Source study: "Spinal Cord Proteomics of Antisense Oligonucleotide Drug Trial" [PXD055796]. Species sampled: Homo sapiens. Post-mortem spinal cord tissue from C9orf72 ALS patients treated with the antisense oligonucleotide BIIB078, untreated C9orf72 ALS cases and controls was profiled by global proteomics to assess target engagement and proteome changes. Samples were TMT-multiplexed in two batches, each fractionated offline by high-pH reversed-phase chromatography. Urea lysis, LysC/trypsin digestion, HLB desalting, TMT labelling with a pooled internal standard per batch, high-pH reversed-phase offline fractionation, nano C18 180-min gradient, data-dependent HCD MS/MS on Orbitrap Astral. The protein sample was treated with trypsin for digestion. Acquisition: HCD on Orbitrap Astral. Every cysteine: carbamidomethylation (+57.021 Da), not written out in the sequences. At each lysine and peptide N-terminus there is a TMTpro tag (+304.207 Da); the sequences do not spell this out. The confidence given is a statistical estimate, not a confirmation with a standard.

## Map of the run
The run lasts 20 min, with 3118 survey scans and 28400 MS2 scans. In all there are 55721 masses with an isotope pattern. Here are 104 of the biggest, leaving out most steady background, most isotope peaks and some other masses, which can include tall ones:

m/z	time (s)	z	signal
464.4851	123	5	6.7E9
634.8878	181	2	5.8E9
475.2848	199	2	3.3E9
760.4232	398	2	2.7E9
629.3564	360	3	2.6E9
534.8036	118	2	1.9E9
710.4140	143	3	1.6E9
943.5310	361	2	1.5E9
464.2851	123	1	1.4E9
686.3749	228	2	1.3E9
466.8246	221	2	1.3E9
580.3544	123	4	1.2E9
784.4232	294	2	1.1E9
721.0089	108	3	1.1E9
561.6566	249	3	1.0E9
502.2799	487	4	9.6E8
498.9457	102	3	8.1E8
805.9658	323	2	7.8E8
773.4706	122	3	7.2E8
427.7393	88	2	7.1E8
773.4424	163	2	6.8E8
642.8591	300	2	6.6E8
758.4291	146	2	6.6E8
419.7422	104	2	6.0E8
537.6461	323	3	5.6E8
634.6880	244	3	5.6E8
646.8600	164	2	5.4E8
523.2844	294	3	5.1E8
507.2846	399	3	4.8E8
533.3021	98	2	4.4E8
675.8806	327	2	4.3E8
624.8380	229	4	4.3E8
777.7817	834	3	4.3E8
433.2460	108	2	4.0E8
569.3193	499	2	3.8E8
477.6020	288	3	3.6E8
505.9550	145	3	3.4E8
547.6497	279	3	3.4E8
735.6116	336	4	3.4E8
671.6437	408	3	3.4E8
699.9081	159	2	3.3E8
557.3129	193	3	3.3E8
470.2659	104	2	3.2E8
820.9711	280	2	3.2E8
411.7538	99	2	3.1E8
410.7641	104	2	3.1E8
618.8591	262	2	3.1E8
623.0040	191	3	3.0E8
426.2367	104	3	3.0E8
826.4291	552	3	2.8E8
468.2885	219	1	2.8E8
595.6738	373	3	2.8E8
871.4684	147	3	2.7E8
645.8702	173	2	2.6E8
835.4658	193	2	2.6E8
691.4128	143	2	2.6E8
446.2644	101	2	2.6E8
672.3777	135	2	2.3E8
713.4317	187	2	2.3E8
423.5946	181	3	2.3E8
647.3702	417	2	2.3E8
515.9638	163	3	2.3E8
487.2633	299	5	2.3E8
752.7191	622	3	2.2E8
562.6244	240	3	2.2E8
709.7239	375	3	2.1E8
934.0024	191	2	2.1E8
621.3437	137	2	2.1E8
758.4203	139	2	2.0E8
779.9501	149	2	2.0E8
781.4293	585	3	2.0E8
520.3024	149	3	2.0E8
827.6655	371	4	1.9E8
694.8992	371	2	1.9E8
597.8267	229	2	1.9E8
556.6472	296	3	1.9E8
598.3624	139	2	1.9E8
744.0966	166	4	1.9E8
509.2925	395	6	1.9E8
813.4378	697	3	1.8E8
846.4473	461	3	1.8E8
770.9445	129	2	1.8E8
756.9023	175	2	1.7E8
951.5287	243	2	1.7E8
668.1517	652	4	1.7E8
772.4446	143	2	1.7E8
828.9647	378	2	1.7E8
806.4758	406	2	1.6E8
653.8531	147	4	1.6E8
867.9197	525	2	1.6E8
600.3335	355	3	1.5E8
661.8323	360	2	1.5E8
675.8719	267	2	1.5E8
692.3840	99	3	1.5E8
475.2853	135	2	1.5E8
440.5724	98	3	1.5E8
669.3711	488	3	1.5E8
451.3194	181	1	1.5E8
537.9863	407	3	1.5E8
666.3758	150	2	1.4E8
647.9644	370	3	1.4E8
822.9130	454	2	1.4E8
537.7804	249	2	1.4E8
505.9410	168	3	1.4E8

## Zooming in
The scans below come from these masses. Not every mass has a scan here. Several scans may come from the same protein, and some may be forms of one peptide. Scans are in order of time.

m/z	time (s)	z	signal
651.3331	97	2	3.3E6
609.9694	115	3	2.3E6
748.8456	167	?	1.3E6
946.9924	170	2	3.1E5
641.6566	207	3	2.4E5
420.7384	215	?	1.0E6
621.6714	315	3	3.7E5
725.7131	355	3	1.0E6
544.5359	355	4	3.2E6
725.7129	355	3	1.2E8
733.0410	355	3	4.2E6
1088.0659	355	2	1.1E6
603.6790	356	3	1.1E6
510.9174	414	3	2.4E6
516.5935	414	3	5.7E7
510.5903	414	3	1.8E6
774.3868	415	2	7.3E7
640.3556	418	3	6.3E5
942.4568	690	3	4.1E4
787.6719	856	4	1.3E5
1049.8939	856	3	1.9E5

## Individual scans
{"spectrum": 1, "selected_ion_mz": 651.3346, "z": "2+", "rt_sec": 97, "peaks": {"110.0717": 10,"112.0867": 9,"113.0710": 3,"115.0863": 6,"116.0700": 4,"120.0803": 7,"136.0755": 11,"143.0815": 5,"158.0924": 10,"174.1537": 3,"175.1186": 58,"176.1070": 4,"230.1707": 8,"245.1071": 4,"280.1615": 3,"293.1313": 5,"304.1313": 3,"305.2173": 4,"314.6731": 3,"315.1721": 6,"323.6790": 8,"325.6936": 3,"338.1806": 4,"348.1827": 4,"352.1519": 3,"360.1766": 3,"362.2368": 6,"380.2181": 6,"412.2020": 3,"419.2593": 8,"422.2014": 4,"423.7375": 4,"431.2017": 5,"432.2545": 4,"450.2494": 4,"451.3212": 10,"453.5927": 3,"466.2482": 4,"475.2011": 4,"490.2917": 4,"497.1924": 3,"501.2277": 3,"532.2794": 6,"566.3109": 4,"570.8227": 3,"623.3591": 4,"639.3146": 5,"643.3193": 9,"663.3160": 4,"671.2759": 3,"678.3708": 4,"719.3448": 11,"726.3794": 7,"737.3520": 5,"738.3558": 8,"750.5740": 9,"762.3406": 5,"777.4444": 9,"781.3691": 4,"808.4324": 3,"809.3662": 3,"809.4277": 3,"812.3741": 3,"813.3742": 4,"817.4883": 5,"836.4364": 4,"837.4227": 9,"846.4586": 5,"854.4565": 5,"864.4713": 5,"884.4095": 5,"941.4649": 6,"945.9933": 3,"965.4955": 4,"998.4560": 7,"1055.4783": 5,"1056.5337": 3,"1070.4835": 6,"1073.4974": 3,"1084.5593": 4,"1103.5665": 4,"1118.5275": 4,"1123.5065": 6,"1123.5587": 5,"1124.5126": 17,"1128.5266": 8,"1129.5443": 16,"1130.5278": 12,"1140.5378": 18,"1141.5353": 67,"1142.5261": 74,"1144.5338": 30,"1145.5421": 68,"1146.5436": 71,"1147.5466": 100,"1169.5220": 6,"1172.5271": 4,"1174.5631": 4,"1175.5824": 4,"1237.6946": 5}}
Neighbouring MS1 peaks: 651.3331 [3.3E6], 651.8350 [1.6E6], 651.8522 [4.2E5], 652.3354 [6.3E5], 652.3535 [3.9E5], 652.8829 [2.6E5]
Matches: {"NACSVQYR": "90%"}
Assigned peaks: 175.1186 -> y_1, 338.1806 -> y_2, 466.2482 -> y_3, 812.3741 -> y_6, 419.2593 -> b_1, 490.2917 -> b_2, 737.3520 -> b_4, 836.4364 -> b_5, 158.0924 -> y_1-NH3, 719.3448 -> b_4-H2O, 808.4324 -> a_5, 112.0867 -> R-NH3 immonium, 136.0755 -> Y immonium, 305.2173 -> cleaved tag

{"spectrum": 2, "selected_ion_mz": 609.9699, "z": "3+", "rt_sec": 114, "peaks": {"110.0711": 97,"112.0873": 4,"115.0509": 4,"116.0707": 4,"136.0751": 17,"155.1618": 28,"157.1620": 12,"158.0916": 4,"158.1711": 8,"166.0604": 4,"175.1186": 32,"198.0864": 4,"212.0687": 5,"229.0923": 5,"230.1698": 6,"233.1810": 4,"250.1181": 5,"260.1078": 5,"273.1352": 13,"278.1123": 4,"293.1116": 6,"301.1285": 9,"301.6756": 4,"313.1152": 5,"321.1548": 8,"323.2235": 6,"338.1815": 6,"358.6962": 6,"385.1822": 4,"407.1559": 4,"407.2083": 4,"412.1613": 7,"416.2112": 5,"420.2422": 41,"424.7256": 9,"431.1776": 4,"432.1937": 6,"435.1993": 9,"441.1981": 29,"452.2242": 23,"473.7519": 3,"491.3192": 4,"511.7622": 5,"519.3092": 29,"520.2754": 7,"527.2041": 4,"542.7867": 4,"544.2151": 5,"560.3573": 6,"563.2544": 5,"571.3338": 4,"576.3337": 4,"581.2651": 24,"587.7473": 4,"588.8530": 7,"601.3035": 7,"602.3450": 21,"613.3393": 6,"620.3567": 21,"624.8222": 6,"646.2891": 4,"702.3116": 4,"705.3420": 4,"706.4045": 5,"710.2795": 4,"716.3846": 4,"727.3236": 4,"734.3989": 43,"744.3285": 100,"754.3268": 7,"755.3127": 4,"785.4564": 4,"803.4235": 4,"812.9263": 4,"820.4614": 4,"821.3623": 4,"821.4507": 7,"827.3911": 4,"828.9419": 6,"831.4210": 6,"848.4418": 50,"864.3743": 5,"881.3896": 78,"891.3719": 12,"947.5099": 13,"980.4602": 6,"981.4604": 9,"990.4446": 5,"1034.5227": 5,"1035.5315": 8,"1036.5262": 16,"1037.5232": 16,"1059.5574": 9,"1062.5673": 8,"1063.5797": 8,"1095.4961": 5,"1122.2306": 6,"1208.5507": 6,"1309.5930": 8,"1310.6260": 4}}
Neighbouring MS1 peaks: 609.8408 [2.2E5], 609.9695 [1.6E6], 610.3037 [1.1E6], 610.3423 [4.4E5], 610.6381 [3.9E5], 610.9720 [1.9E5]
Matches: {"DVTNNVHYENYR": "99%"}
Assigned peaks: 175.1186 -> y_1, 338.1815 -> y_2, 452.2242 -> y_3, 581.2651 -> y_4, 744.3285 -> y_5, 881.3896 -> y_6, 441.1981 -> y_6(2+), 980.4602 -> y_7, 1208.5507 -> y_9, 1309.5930 -> y_10, 420.2422 -> b_1, 519.3092 -> b_2, 620.3567 -> b_3, 734.3989 -> b_4, 848.4418 -> b_5, 947.5099 -> b_6, 542.7867 -> b_7(2+), 827.3911 -> b_11(2+), 158.0916 -> y_1-NH3, 321.1548 -> y_2-NH3, 435.1993 -> y_3-NH3, 563.2544 -> y_4-H2O, 432.1937 -> y_6-H2O(2+), 646.2891 -> y_10-H2O(2+), 602.3450 -> b_3-H2O, 716.3846 -> b_4-H2O, 831.4210 -> b_5-NH3, 491.3192 -> a_2, 706.4045 -> a_4, 229.0923 -> int. NN, 250.1181 -> int. NY-CO, 273.1352 -> int. HY-CO, 278.1123 -> int. NY, 293.1116 -> int. YE, 301.1285 -> int. HY, 407.1559 -> int. YEN, 544.2151 -> int. HYEN, 110.0711 -> H immonium, 112.0873 -> R-NH3 immonium, 136.0751 -> Y immonium

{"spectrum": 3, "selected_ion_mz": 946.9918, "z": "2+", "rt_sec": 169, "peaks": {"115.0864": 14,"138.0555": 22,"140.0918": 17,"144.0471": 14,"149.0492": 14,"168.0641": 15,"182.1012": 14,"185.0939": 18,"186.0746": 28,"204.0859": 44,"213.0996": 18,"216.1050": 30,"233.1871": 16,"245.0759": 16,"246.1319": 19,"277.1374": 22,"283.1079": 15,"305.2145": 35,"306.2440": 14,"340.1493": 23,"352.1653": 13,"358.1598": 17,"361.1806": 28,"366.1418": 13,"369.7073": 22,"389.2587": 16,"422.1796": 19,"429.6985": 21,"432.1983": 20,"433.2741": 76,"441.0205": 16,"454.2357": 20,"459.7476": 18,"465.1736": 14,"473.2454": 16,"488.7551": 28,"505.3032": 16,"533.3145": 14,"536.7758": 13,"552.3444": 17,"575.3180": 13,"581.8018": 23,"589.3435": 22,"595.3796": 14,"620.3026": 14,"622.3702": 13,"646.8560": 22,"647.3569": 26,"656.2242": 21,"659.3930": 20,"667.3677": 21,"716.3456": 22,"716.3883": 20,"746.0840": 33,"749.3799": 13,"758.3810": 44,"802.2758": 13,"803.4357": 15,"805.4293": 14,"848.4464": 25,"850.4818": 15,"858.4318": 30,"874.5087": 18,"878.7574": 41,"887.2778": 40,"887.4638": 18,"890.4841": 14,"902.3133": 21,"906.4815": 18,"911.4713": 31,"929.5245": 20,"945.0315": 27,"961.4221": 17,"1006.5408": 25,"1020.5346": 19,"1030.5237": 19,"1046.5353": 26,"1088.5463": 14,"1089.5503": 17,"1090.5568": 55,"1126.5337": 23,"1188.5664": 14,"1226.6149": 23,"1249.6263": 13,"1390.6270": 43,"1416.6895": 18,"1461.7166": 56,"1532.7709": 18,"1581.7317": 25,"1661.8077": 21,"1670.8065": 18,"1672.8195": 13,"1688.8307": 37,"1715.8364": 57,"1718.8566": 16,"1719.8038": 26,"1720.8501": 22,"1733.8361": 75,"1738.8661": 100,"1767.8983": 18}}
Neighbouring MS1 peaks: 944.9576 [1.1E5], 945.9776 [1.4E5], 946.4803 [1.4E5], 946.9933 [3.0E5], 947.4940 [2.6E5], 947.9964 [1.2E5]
Matches: {"QFSHTNAALEEVSR": "90%"}
Assigned peaks: 803.4357 -> y_7, 1089.5503 -> y_10, 1226.6149 -> y_11, 433.2741 -> b_1, 667.3677 -> b_3, 1090.5568 -> b_7, 1532.7709 -> b_11, 1718.8566 -> b_13, 887.4638 -> b_5-H2O, 536.7758 -> b_7-H2O(2+), 758.3810 -> b_11-NH3(2+), 552.3444 -> a_2, 305.2145 -> cleaved tag

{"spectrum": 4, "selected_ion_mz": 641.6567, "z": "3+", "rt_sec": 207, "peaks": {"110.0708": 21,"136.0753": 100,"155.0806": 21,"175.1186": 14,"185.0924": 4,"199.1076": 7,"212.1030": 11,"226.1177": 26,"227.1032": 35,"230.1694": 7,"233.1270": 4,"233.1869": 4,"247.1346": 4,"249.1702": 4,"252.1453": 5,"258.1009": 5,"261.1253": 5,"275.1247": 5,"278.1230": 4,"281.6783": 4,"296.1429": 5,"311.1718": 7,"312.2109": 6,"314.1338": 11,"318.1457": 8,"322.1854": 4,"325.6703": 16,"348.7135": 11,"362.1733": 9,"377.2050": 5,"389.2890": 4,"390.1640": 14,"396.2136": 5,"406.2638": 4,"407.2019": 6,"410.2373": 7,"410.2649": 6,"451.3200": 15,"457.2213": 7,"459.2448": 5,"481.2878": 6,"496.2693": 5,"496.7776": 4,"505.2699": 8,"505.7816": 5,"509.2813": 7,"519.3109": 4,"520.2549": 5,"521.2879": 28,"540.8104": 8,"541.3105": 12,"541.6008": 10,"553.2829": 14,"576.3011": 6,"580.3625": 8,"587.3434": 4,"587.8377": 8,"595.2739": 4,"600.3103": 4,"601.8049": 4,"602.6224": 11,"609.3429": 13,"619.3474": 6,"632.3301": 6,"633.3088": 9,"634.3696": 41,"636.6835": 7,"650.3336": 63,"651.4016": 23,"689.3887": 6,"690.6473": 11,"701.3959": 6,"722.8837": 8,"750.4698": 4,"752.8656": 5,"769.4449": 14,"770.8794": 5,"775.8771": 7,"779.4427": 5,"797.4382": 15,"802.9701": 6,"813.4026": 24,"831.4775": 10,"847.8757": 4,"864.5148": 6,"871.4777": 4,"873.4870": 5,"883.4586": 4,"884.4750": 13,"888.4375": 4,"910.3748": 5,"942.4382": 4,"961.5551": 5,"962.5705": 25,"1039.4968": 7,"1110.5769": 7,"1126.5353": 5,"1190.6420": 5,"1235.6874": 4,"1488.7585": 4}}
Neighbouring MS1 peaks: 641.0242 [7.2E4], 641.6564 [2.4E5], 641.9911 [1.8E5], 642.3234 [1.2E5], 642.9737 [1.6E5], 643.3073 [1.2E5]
Matches: {"TDLYSPEYPGPSHR": "99%"}
Assigned peaks: 175.1186 -> y_1, 496.2693 -> y_4, 553.2829 -> y_5, 650.3336 -> y_6, 325.6703 -> y_6(2+), 813.4026 -> y_7, 407.2019 -> y_7(2+), 942.4382 -> y_8, 1039.4968 -> y_9, 520.2549 -> y_9(2+), 1126.5353 -> y_10, 406.2638 -> b_1, 521.2879 -> b_2, 634.3696 -> b_3, 797.4382 -> b_4, 884.4750 -> b_5, 1110.5769 -> b_7, 632.3301 -> y_6-H2O, 633.3088 -> y_6-NH3, 769.4449 -> a_4, 155.0806 -> int. PG, 185.0924 -> int. SP, 199.1076 -> int. PE-CO, 227.1032 -> int. PE, 233.1270 -> int. YP-CO, 261.1253 -> int. YP, 314.1338 -> int. SPE, 318.1457 -> int. YPG, 390.1640 -> int. PEY, 110.0708 -> H immonium, 136.0753 -> Y immonium

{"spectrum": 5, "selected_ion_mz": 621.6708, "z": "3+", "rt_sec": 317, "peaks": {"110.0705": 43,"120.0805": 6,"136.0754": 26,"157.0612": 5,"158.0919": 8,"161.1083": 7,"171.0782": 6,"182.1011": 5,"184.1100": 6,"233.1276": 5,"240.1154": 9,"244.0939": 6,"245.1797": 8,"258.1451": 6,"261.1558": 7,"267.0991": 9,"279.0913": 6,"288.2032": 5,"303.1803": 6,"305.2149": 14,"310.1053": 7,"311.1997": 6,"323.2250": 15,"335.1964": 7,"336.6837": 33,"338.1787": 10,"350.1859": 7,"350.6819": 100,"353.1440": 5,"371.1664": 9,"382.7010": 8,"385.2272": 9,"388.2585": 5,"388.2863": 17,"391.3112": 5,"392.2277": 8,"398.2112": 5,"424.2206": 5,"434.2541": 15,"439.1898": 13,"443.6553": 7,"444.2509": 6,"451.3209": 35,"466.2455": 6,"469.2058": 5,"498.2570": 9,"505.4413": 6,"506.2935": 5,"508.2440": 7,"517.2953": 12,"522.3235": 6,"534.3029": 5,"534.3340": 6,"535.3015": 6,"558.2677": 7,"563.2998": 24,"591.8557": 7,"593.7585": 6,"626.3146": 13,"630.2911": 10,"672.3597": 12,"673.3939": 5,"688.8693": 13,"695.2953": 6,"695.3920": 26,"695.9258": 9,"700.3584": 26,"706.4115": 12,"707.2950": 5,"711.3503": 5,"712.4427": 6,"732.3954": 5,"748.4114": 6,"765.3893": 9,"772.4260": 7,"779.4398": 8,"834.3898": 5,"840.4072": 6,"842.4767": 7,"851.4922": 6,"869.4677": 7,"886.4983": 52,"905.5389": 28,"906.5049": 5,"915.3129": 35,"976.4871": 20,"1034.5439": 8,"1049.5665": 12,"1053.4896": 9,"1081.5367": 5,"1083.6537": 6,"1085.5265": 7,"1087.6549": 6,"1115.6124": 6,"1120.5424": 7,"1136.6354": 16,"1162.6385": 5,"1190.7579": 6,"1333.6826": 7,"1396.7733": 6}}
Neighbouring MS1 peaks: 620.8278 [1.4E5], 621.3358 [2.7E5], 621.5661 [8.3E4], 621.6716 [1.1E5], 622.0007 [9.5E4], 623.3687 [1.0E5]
Matches: {"EEHIYPTIIGTER via the M+1 peak": "50%", "something else": "50%"}
Assigned peaks: 886.4983 -> y_8, 1049.5665 -> y_9, 1162.6385 -> y_10, 434.2541 -> b_1, 563.2998 -> b_2, 700.3584 -> b_3, 350.6819 -> b_3(2+), 976.4871 -> b_5, 158.0919 -> y_1-NH3, 772.4260 -> y_7-NH3, 869.4677 -> y_8-NH3, 535.3015 -> a_2, 672.3597 -> a_3, 110.0705 -> H immonium, 136.0754 -> Y immonium, 305.2149 -> cleaved tag

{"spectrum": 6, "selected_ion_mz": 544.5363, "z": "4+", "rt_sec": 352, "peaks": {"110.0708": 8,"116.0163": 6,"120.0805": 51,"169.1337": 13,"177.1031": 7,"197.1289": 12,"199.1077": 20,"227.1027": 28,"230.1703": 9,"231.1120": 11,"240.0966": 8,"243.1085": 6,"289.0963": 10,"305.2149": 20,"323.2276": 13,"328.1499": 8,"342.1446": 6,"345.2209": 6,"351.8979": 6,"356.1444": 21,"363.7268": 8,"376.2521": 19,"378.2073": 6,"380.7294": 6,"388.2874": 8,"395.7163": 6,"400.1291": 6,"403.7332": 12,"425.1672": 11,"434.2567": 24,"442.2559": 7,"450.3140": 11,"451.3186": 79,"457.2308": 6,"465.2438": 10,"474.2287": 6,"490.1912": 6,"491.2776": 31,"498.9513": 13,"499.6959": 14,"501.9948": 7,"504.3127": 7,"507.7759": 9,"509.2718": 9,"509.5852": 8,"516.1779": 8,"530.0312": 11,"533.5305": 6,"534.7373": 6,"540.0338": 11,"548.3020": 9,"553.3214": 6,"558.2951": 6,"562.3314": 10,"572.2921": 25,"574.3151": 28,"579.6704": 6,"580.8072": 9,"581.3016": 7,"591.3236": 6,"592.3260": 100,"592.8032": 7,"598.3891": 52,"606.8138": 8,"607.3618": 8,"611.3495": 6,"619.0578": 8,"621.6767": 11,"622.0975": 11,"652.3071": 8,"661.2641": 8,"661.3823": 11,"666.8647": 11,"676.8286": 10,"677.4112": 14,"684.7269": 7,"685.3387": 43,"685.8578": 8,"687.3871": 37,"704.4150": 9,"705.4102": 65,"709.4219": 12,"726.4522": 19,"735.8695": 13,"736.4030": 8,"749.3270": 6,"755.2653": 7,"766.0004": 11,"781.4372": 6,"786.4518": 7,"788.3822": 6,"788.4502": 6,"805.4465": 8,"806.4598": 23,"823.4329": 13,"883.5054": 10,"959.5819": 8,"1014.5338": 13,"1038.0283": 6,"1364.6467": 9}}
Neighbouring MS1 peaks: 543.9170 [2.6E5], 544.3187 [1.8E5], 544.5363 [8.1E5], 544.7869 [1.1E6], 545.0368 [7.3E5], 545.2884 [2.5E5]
Matches: {"ADTLTPEECQQFK": "99%"}
Assigned peaks: 451.3186 -> y_1, 598.3891 -> y_2, 726.4522 -> y_3, 363.7268 -> y_3(2+), 1014.5338 -> y_5, 507.7759 -> y_5(2+), 572.2921 -> y_6(2+), 685.3387 -> y_8(2+), 735.8695 -> y_9(2+), 376.2521 -> b_1, 491.2776 -> b_2, 592.3260 -> b_3, 705.4102 -> b_4, 806.4598 -> b_5, 709.4219 -> y_3-NH3, 676.8286 -> y_8-NH3(2+), 574.3151 -> b_3-H2O, 788.4502 -> b_5-H2O, 677.4112 -> a_4, 540.0338 -> precursor-H2O(4+), 199.1077 -> int. TP, 227.1027 -> int. PE, 289.0963 -> int. CQ, 328.1499 -> int. TPE, 356.1444 -> int. PEE, 516.1779 -> int. PEEC, 120.0805 -> F immonium, 305.2149 -> cleaved tag

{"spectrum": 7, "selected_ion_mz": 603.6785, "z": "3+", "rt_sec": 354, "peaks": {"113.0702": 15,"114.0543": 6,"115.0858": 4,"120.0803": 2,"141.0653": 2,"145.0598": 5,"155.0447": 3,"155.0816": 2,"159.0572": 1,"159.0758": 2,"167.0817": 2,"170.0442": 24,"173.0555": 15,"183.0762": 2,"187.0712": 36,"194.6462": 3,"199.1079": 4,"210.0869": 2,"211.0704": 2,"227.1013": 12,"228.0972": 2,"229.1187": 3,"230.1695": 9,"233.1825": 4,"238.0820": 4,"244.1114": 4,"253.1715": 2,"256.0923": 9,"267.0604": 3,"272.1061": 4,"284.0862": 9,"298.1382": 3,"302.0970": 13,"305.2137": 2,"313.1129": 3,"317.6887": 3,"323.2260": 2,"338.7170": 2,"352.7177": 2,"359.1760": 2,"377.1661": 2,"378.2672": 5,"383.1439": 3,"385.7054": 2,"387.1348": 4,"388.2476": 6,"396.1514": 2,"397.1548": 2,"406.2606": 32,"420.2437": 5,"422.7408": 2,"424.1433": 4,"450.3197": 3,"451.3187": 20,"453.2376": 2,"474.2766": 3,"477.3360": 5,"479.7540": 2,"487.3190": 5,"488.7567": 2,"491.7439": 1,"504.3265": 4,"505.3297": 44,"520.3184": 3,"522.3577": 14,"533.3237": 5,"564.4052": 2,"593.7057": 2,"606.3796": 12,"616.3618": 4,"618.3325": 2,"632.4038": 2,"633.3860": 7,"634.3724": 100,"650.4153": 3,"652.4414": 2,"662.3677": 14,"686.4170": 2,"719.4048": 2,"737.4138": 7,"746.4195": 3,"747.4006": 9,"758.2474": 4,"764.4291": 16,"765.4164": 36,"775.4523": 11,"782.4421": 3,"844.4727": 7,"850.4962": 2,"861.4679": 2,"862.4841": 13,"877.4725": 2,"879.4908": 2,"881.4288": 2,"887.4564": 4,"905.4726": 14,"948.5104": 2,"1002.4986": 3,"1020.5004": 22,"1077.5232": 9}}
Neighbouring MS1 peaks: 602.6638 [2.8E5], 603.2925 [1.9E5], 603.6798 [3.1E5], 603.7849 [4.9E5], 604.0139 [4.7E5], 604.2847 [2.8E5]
Matches: {"DIELSPEAQAK": "99%"}
Assigned peaks: 451.3187 -> y_1, 522.3577 -> y_2, 650.4153 -> y_3, 850.4962 -> y_5, 474.2766 -> y_6(2+), 420.2437 -> b_1, 533.3237 -> b_2, 662.3677 -> b_3, 775.4523 -> b_4, 862.4841 -> b_5, 253.1715 -> y_2-NH3(2+), 632.4038 -> y_3-H2O, 633.3860 -> y_3-NH3, 352.7177 -> y_4-NH3(2+), 844.4727 -> b_5-H2O, 505.3297 -> a_2, 634.3724 -> a_3, 298.1382 -> int. PEA, 305.2137 -> cleaved tag

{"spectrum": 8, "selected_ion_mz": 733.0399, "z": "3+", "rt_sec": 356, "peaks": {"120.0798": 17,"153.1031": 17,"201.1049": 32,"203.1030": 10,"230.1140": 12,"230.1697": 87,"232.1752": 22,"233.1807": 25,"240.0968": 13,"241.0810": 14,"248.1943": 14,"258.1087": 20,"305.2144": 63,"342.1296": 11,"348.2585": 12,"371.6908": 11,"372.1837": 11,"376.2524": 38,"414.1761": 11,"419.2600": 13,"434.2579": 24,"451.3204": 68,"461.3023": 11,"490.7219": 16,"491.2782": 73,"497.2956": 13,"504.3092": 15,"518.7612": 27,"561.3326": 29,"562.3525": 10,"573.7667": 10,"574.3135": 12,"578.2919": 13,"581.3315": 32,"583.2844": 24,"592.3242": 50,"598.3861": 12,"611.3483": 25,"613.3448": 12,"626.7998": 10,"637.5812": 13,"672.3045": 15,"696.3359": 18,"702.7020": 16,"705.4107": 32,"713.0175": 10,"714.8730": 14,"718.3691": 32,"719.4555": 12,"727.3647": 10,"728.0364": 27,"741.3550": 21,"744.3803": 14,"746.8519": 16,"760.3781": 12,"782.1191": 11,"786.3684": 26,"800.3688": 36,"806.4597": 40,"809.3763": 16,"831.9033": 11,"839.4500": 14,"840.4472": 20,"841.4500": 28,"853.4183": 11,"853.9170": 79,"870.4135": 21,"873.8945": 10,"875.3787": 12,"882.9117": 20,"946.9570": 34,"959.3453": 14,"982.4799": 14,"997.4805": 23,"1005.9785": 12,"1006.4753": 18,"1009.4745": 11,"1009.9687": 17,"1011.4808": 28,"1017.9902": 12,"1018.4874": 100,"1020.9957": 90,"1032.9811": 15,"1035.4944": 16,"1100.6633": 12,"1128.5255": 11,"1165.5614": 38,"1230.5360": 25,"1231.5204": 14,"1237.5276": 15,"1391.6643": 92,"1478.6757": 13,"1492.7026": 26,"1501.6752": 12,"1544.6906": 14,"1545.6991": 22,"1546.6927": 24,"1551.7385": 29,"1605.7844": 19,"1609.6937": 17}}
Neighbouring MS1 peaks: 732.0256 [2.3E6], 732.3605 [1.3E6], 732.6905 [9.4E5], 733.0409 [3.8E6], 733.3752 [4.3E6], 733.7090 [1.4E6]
Relative to scan 6, the neutral mass is about 21.98 Da heavier. The peaks in common include that scan's b_1, b_2, b_3, b_4, b_5, y_1 and y_2. Shifted by that mass, divided by the ion's charge: scan 6's y_6(2+) to 583.2844, y_8(2+) to 696.3359, y_9(2+) to 746.8519.
Matches: {"ADTLTPEECQQFK and a sodium ion in place of a proton (+21.982 Da), position not fixed by the fragments": "90%"}
Assigned peaks: 451.3204 -> y_1, 598.3861 -> y_2, 1165.5614 -> y_6, 583.2844 -> y_6(2+), 1391.6643 -> y_8, 696.3359 -> y_8(2+), 1492.7026 -> y_9, 746.8519 -> y_9(2+), 1605.7844 -> y_10, 853.9170 -> y_11(2+), 376.2524 -> b_1, 491.2782 -> b_2, 592.3242 -> b_3, 705.4107 -> b_4, 806.4597 -> b_5, 574.3135 -> b_3-H2O, 348.2585 -> a_1, 727.3647 -> precursor-NH3(3+), 120.0798 -> F immonium, 305.2144 -> cleaved tag

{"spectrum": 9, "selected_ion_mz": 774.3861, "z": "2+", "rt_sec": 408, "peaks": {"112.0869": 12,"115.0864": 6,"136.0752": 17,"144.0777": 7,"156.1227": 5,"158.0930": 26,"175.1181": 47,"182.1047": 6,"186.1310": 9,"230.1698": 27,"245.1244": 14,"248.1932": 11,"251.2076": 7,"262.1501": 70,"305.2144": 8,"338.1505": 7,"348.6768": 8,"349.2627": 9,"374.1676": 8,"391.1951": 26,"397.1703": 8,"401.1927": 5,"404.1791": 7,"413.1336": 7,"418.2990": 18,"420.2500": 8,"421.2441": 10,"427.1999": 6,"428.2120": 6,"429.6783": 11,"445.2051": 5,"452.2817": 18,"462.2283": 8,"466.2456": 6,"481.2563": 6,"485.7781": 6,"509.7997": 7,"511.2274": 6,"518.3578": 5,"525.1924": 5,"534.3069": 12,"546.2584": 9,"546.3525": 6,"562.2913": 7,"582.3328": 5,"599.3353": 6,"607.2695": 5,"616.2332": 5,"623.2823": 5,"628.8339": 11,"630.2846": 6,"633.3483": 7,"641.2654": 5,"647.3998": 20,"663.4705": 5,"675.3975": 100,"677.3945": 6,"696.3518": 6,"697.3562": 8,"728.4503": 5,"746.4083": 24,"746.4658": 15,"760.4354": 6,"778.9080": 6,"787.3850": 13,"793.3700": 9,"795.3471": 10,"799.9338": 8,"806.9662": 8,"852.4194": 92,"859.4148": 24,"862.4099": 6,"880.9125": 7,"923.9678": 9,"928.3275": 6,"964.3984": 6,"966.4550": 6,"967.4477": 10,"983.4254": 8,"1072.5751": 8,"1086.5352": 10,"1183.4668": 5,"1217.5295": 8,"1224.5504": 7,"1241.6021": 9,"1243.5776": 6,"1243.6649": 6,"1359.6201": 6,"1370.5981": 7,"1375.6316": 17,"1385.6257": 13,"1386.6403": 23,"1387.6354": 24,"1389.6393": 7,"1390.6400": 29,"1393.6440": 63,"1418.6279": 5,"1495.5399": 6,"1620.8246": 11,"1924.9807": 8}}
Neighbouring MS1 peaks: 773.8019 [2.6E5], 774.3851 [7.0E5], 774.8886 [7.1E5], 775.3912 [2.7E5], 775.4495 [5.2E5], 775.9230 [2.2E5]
Matches: {"FEDYLNAESR": "99%"}
Assigned peaks: 175.1181 -> y_1, 262.1501 -> y_2, 391.1951 -> y_3, 462.2283 -> y_4, 852.4194 -> y_7, 967.4477 -> y_8, 452.2817 -> b_1, 696.3518 -> b_3, 859.4148 -> b_4, 1086.5352 -> b_6, 158.0930 -> y_1-NH3, 245.1244 -> y_2-NH3, 374.1676 -> y_3-NH3, 445.2051 -> y_4-NH3, 428.2120 -> int. LNAE, 112.0869 -> R-NH3 immonium, 136.0752 -> Y immonium, 305.2144 -> cleaved tag

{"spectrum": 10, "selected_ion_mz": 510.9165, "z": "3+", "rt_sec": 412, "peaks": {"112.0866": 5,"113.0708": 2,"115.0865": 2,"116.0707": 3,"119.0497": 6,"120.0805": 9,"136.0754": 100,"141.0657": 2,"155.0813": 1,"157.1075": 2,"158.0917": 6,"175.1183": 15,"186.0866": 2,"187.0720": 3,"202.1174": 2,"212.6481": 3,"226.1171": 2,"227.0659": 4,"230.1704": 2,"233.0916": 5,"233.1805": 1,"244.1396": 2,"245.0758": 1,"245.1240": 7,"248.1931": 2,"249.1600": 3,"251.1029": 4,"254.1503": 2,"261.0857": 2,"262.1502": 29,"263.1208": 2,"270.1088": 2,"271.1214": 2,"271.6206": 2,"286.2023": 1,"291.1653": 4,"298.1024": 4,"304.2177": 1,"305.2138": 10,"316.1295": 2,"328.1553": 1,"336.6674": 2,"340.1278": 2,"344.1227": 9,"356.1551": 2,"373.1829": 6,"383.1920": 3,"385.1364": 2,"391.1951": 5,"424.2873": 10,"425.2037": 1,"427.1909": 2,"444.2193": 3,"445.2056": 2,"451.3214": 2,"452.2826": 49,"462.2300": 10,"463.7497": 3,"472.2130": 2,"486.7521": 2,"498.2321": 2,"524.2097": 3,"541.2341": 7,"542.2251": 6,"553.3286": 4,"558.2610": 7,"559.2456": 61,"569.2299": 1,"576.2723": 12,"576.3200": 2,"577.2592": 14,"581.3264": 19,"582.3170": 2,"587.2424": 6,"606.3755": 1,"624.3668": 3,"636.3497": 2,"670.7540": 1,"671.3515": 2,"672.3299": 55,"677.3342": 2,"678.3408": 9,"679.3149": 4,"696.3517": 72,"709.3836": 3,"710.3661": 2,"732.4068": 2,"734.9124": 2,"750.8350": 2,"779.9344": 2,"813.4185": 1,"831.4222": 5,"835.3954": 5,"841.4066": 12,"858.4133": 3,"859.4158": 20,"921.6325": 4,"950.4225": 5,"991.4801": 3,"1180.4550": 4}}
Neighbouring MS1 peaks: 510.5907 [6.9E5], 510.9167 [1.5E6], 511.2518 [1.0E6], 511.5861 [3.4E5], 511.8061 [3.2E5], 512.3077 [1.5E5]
Relative to scan 9, this peptide measures about 17.03 Da lighter. Recurring here: scan 9's b_1, b_3, b_4, y_1, y_2, y_3 and y_4. Shifted by that mass: that scan's y_7 to 835.3954, y_8 to 950.4225.
Matches: {"FEDYLN(-nh3)AESR": "75%", "something else": "25%"}
Assigned peaks: 175.1183 -> y_1, 262.1502 -> y_2, 391.1951 -> y_3, 462.2300 -> y_4, 559.2456 -> y_5, 672.3299 -> y_6, 336.6674 -> y_6(2+), 835.3954 -> y_7, 950.4225 -> y_8, 452.2826 -> b_1, 581.3264 -> b_2, 696.3517 -> b_3, 859.4158 -> b_4, 157.1075 -> y_1-H2O, 158.0917 -> y_1-NH3, 244.1396 -> y_2-H2O, 245.1240 -> y_2-NH3, 373.1829 -> y_3-H2O, 444.2193 -> y_4-H2O, 445.2056 -> y_4-NH3, 541.2341 -> y_5-H2O, 542.2251 -> y_5-NH3, 271.1214 -> y_5-H2O(2+), 328.1553 -> y_6-NH3(2+), 678.3408 -> b_3-H2O, 841.4066 -> b_4-H2O, 424.2873 -> a_1, 553.3286 -> a_2, 831.4222 -> a_4, 227.0659 -> int. ED-H2O, 245.0758 -> int. ED, 298.1024 -> int. N(-nh3)AE, 385.1364 -> int. N(-nh3)AES, 112.0866 -> R-NH3 immonium, 120.0805 -> F immonium, 136.0754 -> Y immonium, 305.2138 -> cleaved tag

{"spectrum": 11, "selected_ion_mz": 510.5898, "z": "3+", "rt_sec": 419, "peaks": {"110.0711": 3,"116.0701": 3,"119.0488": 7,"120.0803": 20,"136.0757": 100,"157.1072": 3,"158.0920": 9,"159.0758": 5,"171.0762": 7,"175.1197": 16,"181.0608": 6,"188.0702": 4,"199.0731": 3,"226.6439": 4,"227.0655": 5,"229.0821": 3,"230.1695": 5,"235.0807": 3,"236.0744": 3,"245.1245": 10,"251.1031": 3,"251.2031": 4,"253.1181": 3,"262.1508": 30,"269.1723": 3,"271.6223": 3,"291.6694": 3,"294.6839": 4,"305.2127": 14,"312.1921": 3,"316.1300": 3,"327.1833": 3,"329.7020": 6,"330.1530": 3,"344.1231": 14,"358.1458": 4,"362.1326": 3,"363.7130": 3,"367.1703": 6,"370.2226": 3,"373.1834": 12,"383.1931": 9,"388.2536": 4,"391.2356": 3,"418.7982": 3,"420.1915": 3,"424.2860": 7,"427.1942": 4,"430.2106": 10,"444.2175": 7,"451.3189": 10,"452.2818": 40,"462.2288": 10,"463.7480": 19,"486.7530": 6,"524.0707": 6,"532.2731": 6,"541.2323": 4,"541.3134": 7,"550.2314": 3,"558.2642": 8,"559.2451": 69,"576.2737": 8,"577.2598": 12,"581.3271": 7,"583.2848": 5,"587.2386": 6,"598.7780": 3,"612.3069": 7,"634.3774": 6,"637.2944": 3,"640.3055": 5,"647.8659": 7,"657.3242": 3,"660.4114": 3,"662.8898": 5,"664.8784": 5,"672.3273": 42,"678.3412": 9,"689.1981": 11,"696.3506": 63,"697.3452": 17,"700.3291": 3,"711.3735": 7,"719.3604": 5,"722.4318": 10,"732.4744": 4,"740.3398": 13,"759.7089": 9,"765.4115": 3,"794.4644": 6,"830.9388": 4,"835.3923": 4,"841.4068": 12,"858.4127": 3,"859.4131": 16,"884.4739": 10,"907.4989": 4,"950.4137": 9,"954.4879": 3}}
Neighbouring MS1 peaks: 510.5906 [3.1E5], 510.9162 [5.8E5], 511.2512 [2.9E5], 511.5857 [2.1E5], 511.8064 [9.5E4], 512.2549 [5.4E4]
Matches: no confident match

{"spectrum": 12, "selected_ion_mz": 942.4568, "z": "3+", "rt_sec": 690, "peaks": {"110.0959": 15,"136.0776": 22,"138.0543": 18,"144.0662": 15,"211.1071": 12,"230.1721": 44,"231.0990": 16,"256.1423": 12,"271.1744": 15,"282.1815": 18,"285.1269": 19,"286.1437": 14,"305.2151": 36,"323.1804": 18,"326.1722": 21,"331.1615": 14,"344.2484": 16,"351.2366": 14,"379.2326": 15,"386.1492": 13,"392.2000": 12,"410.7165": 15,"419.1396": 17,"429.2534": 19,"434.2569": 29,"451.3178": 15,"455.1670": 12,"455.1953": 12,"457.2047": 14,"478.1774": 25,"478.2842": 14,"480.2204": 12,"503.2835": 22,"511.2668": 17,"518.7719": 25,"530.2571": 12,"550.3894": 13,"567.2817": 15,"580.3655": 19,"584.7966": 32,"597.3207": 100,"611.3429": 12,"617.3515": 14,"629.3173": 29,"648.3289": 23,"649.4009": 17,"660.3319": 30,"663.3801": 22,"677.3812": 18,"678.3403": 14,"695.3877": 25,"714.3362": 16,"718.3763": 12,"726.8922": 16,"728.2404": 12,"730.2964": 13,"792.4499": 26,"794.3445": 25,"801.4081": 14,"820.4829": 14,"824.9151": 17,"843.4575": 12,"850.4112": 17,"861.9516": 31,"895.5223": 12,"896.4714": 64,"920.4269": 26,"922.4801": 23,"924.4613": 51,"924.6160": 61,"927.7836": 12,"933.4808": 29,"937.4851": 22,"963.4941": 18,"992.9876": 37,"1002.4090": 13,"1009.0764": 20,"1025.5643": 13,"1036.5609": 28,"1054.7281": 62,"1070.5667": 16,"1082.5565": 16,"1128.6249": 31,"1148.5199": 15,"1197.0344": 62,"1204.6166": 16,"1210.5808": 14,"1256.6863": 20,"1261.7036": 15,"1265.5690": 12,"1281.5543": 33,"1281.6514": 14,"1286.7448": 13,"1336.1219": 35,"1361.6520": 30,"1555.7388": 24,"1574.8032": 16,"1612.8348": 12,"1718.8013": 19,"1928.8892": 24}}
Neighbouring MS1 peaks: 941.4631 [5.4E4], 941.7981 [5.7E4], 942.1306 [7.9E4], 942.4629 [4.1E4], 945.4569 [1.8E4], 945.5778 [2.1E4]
Matches: {"Q(deam)YPWGVAEVENGEHCDFTILR": "45%", "something else": "55%"}
Assigned peaks: 649.4009 -> y_5, 924.4613 -> y_7, 1361.6520 -> y_11, 1718.8013 -> y_14, 434.2569 -> b_1, 597.3207 -> b_2, 937.4851 -> b_5, 1036.5609 -> b_6, 271.1744 -> y_2-NH3, 1928.8892 -> y_17-NH3, 136.0776 -> Y immonium, 305.2151 -> cleaved tag

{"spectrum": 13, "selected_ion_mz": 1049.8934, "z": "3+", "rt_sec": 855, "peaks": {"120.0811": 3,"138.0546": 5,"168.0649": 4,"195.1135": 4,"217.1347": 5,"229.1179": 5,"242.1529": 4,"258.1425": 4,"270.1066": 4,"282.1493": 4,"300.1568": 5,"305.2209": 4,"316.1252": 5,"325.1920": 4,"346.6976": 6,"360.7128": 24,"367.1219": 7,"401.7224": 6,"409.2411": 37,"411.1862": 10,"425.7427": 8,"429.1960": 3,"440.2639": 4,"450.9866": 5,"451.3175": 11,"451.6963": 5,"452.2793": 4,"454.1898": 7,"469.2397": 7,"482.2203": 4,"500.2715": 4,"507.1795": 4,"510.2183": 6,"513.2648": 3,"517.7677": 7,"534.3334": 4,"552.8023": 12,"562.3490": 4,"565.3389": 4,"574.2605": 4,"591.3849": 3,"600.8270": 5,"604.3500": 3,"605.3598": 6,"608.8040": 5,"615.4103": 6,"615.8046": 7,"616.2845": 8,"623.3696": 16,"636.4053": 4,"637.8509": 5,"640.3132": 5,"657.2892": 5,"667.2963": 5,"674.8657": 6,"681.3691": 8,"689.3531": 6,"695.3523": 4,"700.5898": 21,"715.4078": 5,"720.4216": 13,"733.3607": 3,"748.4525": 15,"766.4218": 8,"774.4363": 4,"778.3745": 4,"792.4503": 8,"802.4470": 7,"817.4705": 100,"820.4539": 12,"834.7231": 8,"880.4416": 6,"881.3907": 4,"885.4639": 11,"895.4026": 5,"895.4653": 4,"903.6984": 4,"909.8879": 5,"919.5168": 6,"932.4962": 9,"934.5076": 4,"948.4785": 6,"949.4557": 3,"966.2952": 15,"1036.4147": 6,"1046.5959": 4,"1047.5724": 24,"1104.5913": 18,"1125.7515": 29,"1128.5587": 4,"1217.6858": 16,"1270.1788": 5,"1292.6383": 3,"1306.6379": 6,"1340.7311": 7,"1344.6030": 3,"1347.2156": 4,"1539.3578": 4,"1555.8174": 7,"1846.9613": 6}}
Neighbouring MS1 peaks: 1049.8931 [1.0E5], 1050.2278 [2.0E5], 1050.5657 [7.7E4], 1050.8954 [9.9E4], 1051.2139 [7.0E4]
Matches: {"TQASQVQGLGSLEEAVEALDPPGDK": "90%"}
Assigned peaks: 451.3175 -> y_1, 623.3696 -> y_3, 720.4216 -> y_4, 360.7128 -> y_4(2+), 817.4705 -> y_5, 409.2411 -> y_5(2+), 932.4962 -> y_6, 605.3598 -> b_3, 820.4539 -> b_5, 919.5168 -> b_6, 1047.5724 -> b_7, 1104.5913 -> b_8, 1217.6858 -> b_9, 885.4639 -> y_14-NH3(2+), 802.4470 -> b_5-H2O, 792.4503 -> a_5, 258.1425 -> int. LGS, 270.1066 -> int. PGD, 300.1568 -> int. EAV, 429.1960 -> int. EEAV

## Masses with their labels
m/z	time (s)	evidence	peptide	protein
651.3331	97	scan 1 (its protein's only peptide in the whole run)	NACSVQYR	DOCK4 (rests on one peptide)
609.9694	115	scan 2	DVTNNVHYENYR	SEPTIN7
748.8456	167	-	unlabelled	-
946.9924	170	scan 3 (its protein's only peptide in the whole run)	QFSHTNAALEEVSR	RTN3 (rests on one peptide)
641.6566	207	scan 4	TDLYSPEYPGPSHR	SEPTIN7
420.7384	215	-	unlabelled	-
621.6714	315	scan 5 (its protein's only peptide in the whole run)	EEHIYPTIIGTER via the M+1 peak (only a guess)	PUS1, if the peptide is right (rests on one peptide)
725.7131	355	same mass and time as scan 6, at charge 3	ADTLTPEECQQFK	SEPTIN7
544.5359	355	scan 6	ADTLTPEECQQFK	SEPTIN7
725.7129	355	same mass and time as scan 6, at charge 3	ADTLTPEECQQFK	SEPTIN7
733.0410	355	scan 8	ADTLTPEECQQFK with a sodium ion in place of a proton (+21.982 Da) (unlocalised)	SEPTIN7
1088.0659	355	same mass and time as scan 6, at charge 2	ADTLTPEECQQFK	SEPTIN7
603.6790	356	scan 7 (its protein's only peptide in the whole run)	DIELSPEAQAK	MTHFD1L (rests on one peptide)
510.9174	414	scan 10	FEDYLN(-nh3)AESR (uncertain)	SEPTIN7, if the peptide is right
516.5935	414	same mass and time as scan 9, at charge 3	FEDYLNAESR	SEPTIN7
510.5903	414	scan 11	unlabelled	-
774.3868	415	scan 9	FEDYLNAESR	SEPTIN7
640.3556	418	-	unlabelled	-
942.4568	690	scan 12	Q(deam)YPWGVAEVENGEHCDFTILR (only a guess)	SEPTIN7, if the peptide is right
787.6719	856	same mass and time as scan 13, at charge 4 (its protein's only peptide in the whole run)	TQASQVQGLGSLEEAVEALDPPGDK	ARHGAP4 (rests on one peptide)
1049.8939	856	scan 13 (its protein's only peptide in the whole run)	TQASQVQGLGSLEEAVEALDPPGDK	ARHGAP4 (rests on one peptide)

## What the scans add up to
- Scans 2, 4, 6, 8 and 9: 4 peptides of Septin-7 (SEPTIN7, Q16181). These scans cover residues 73-86, 138-147, 196-208 and 299-310 of its 437 residues. Scans 10 and 12 may belong here too.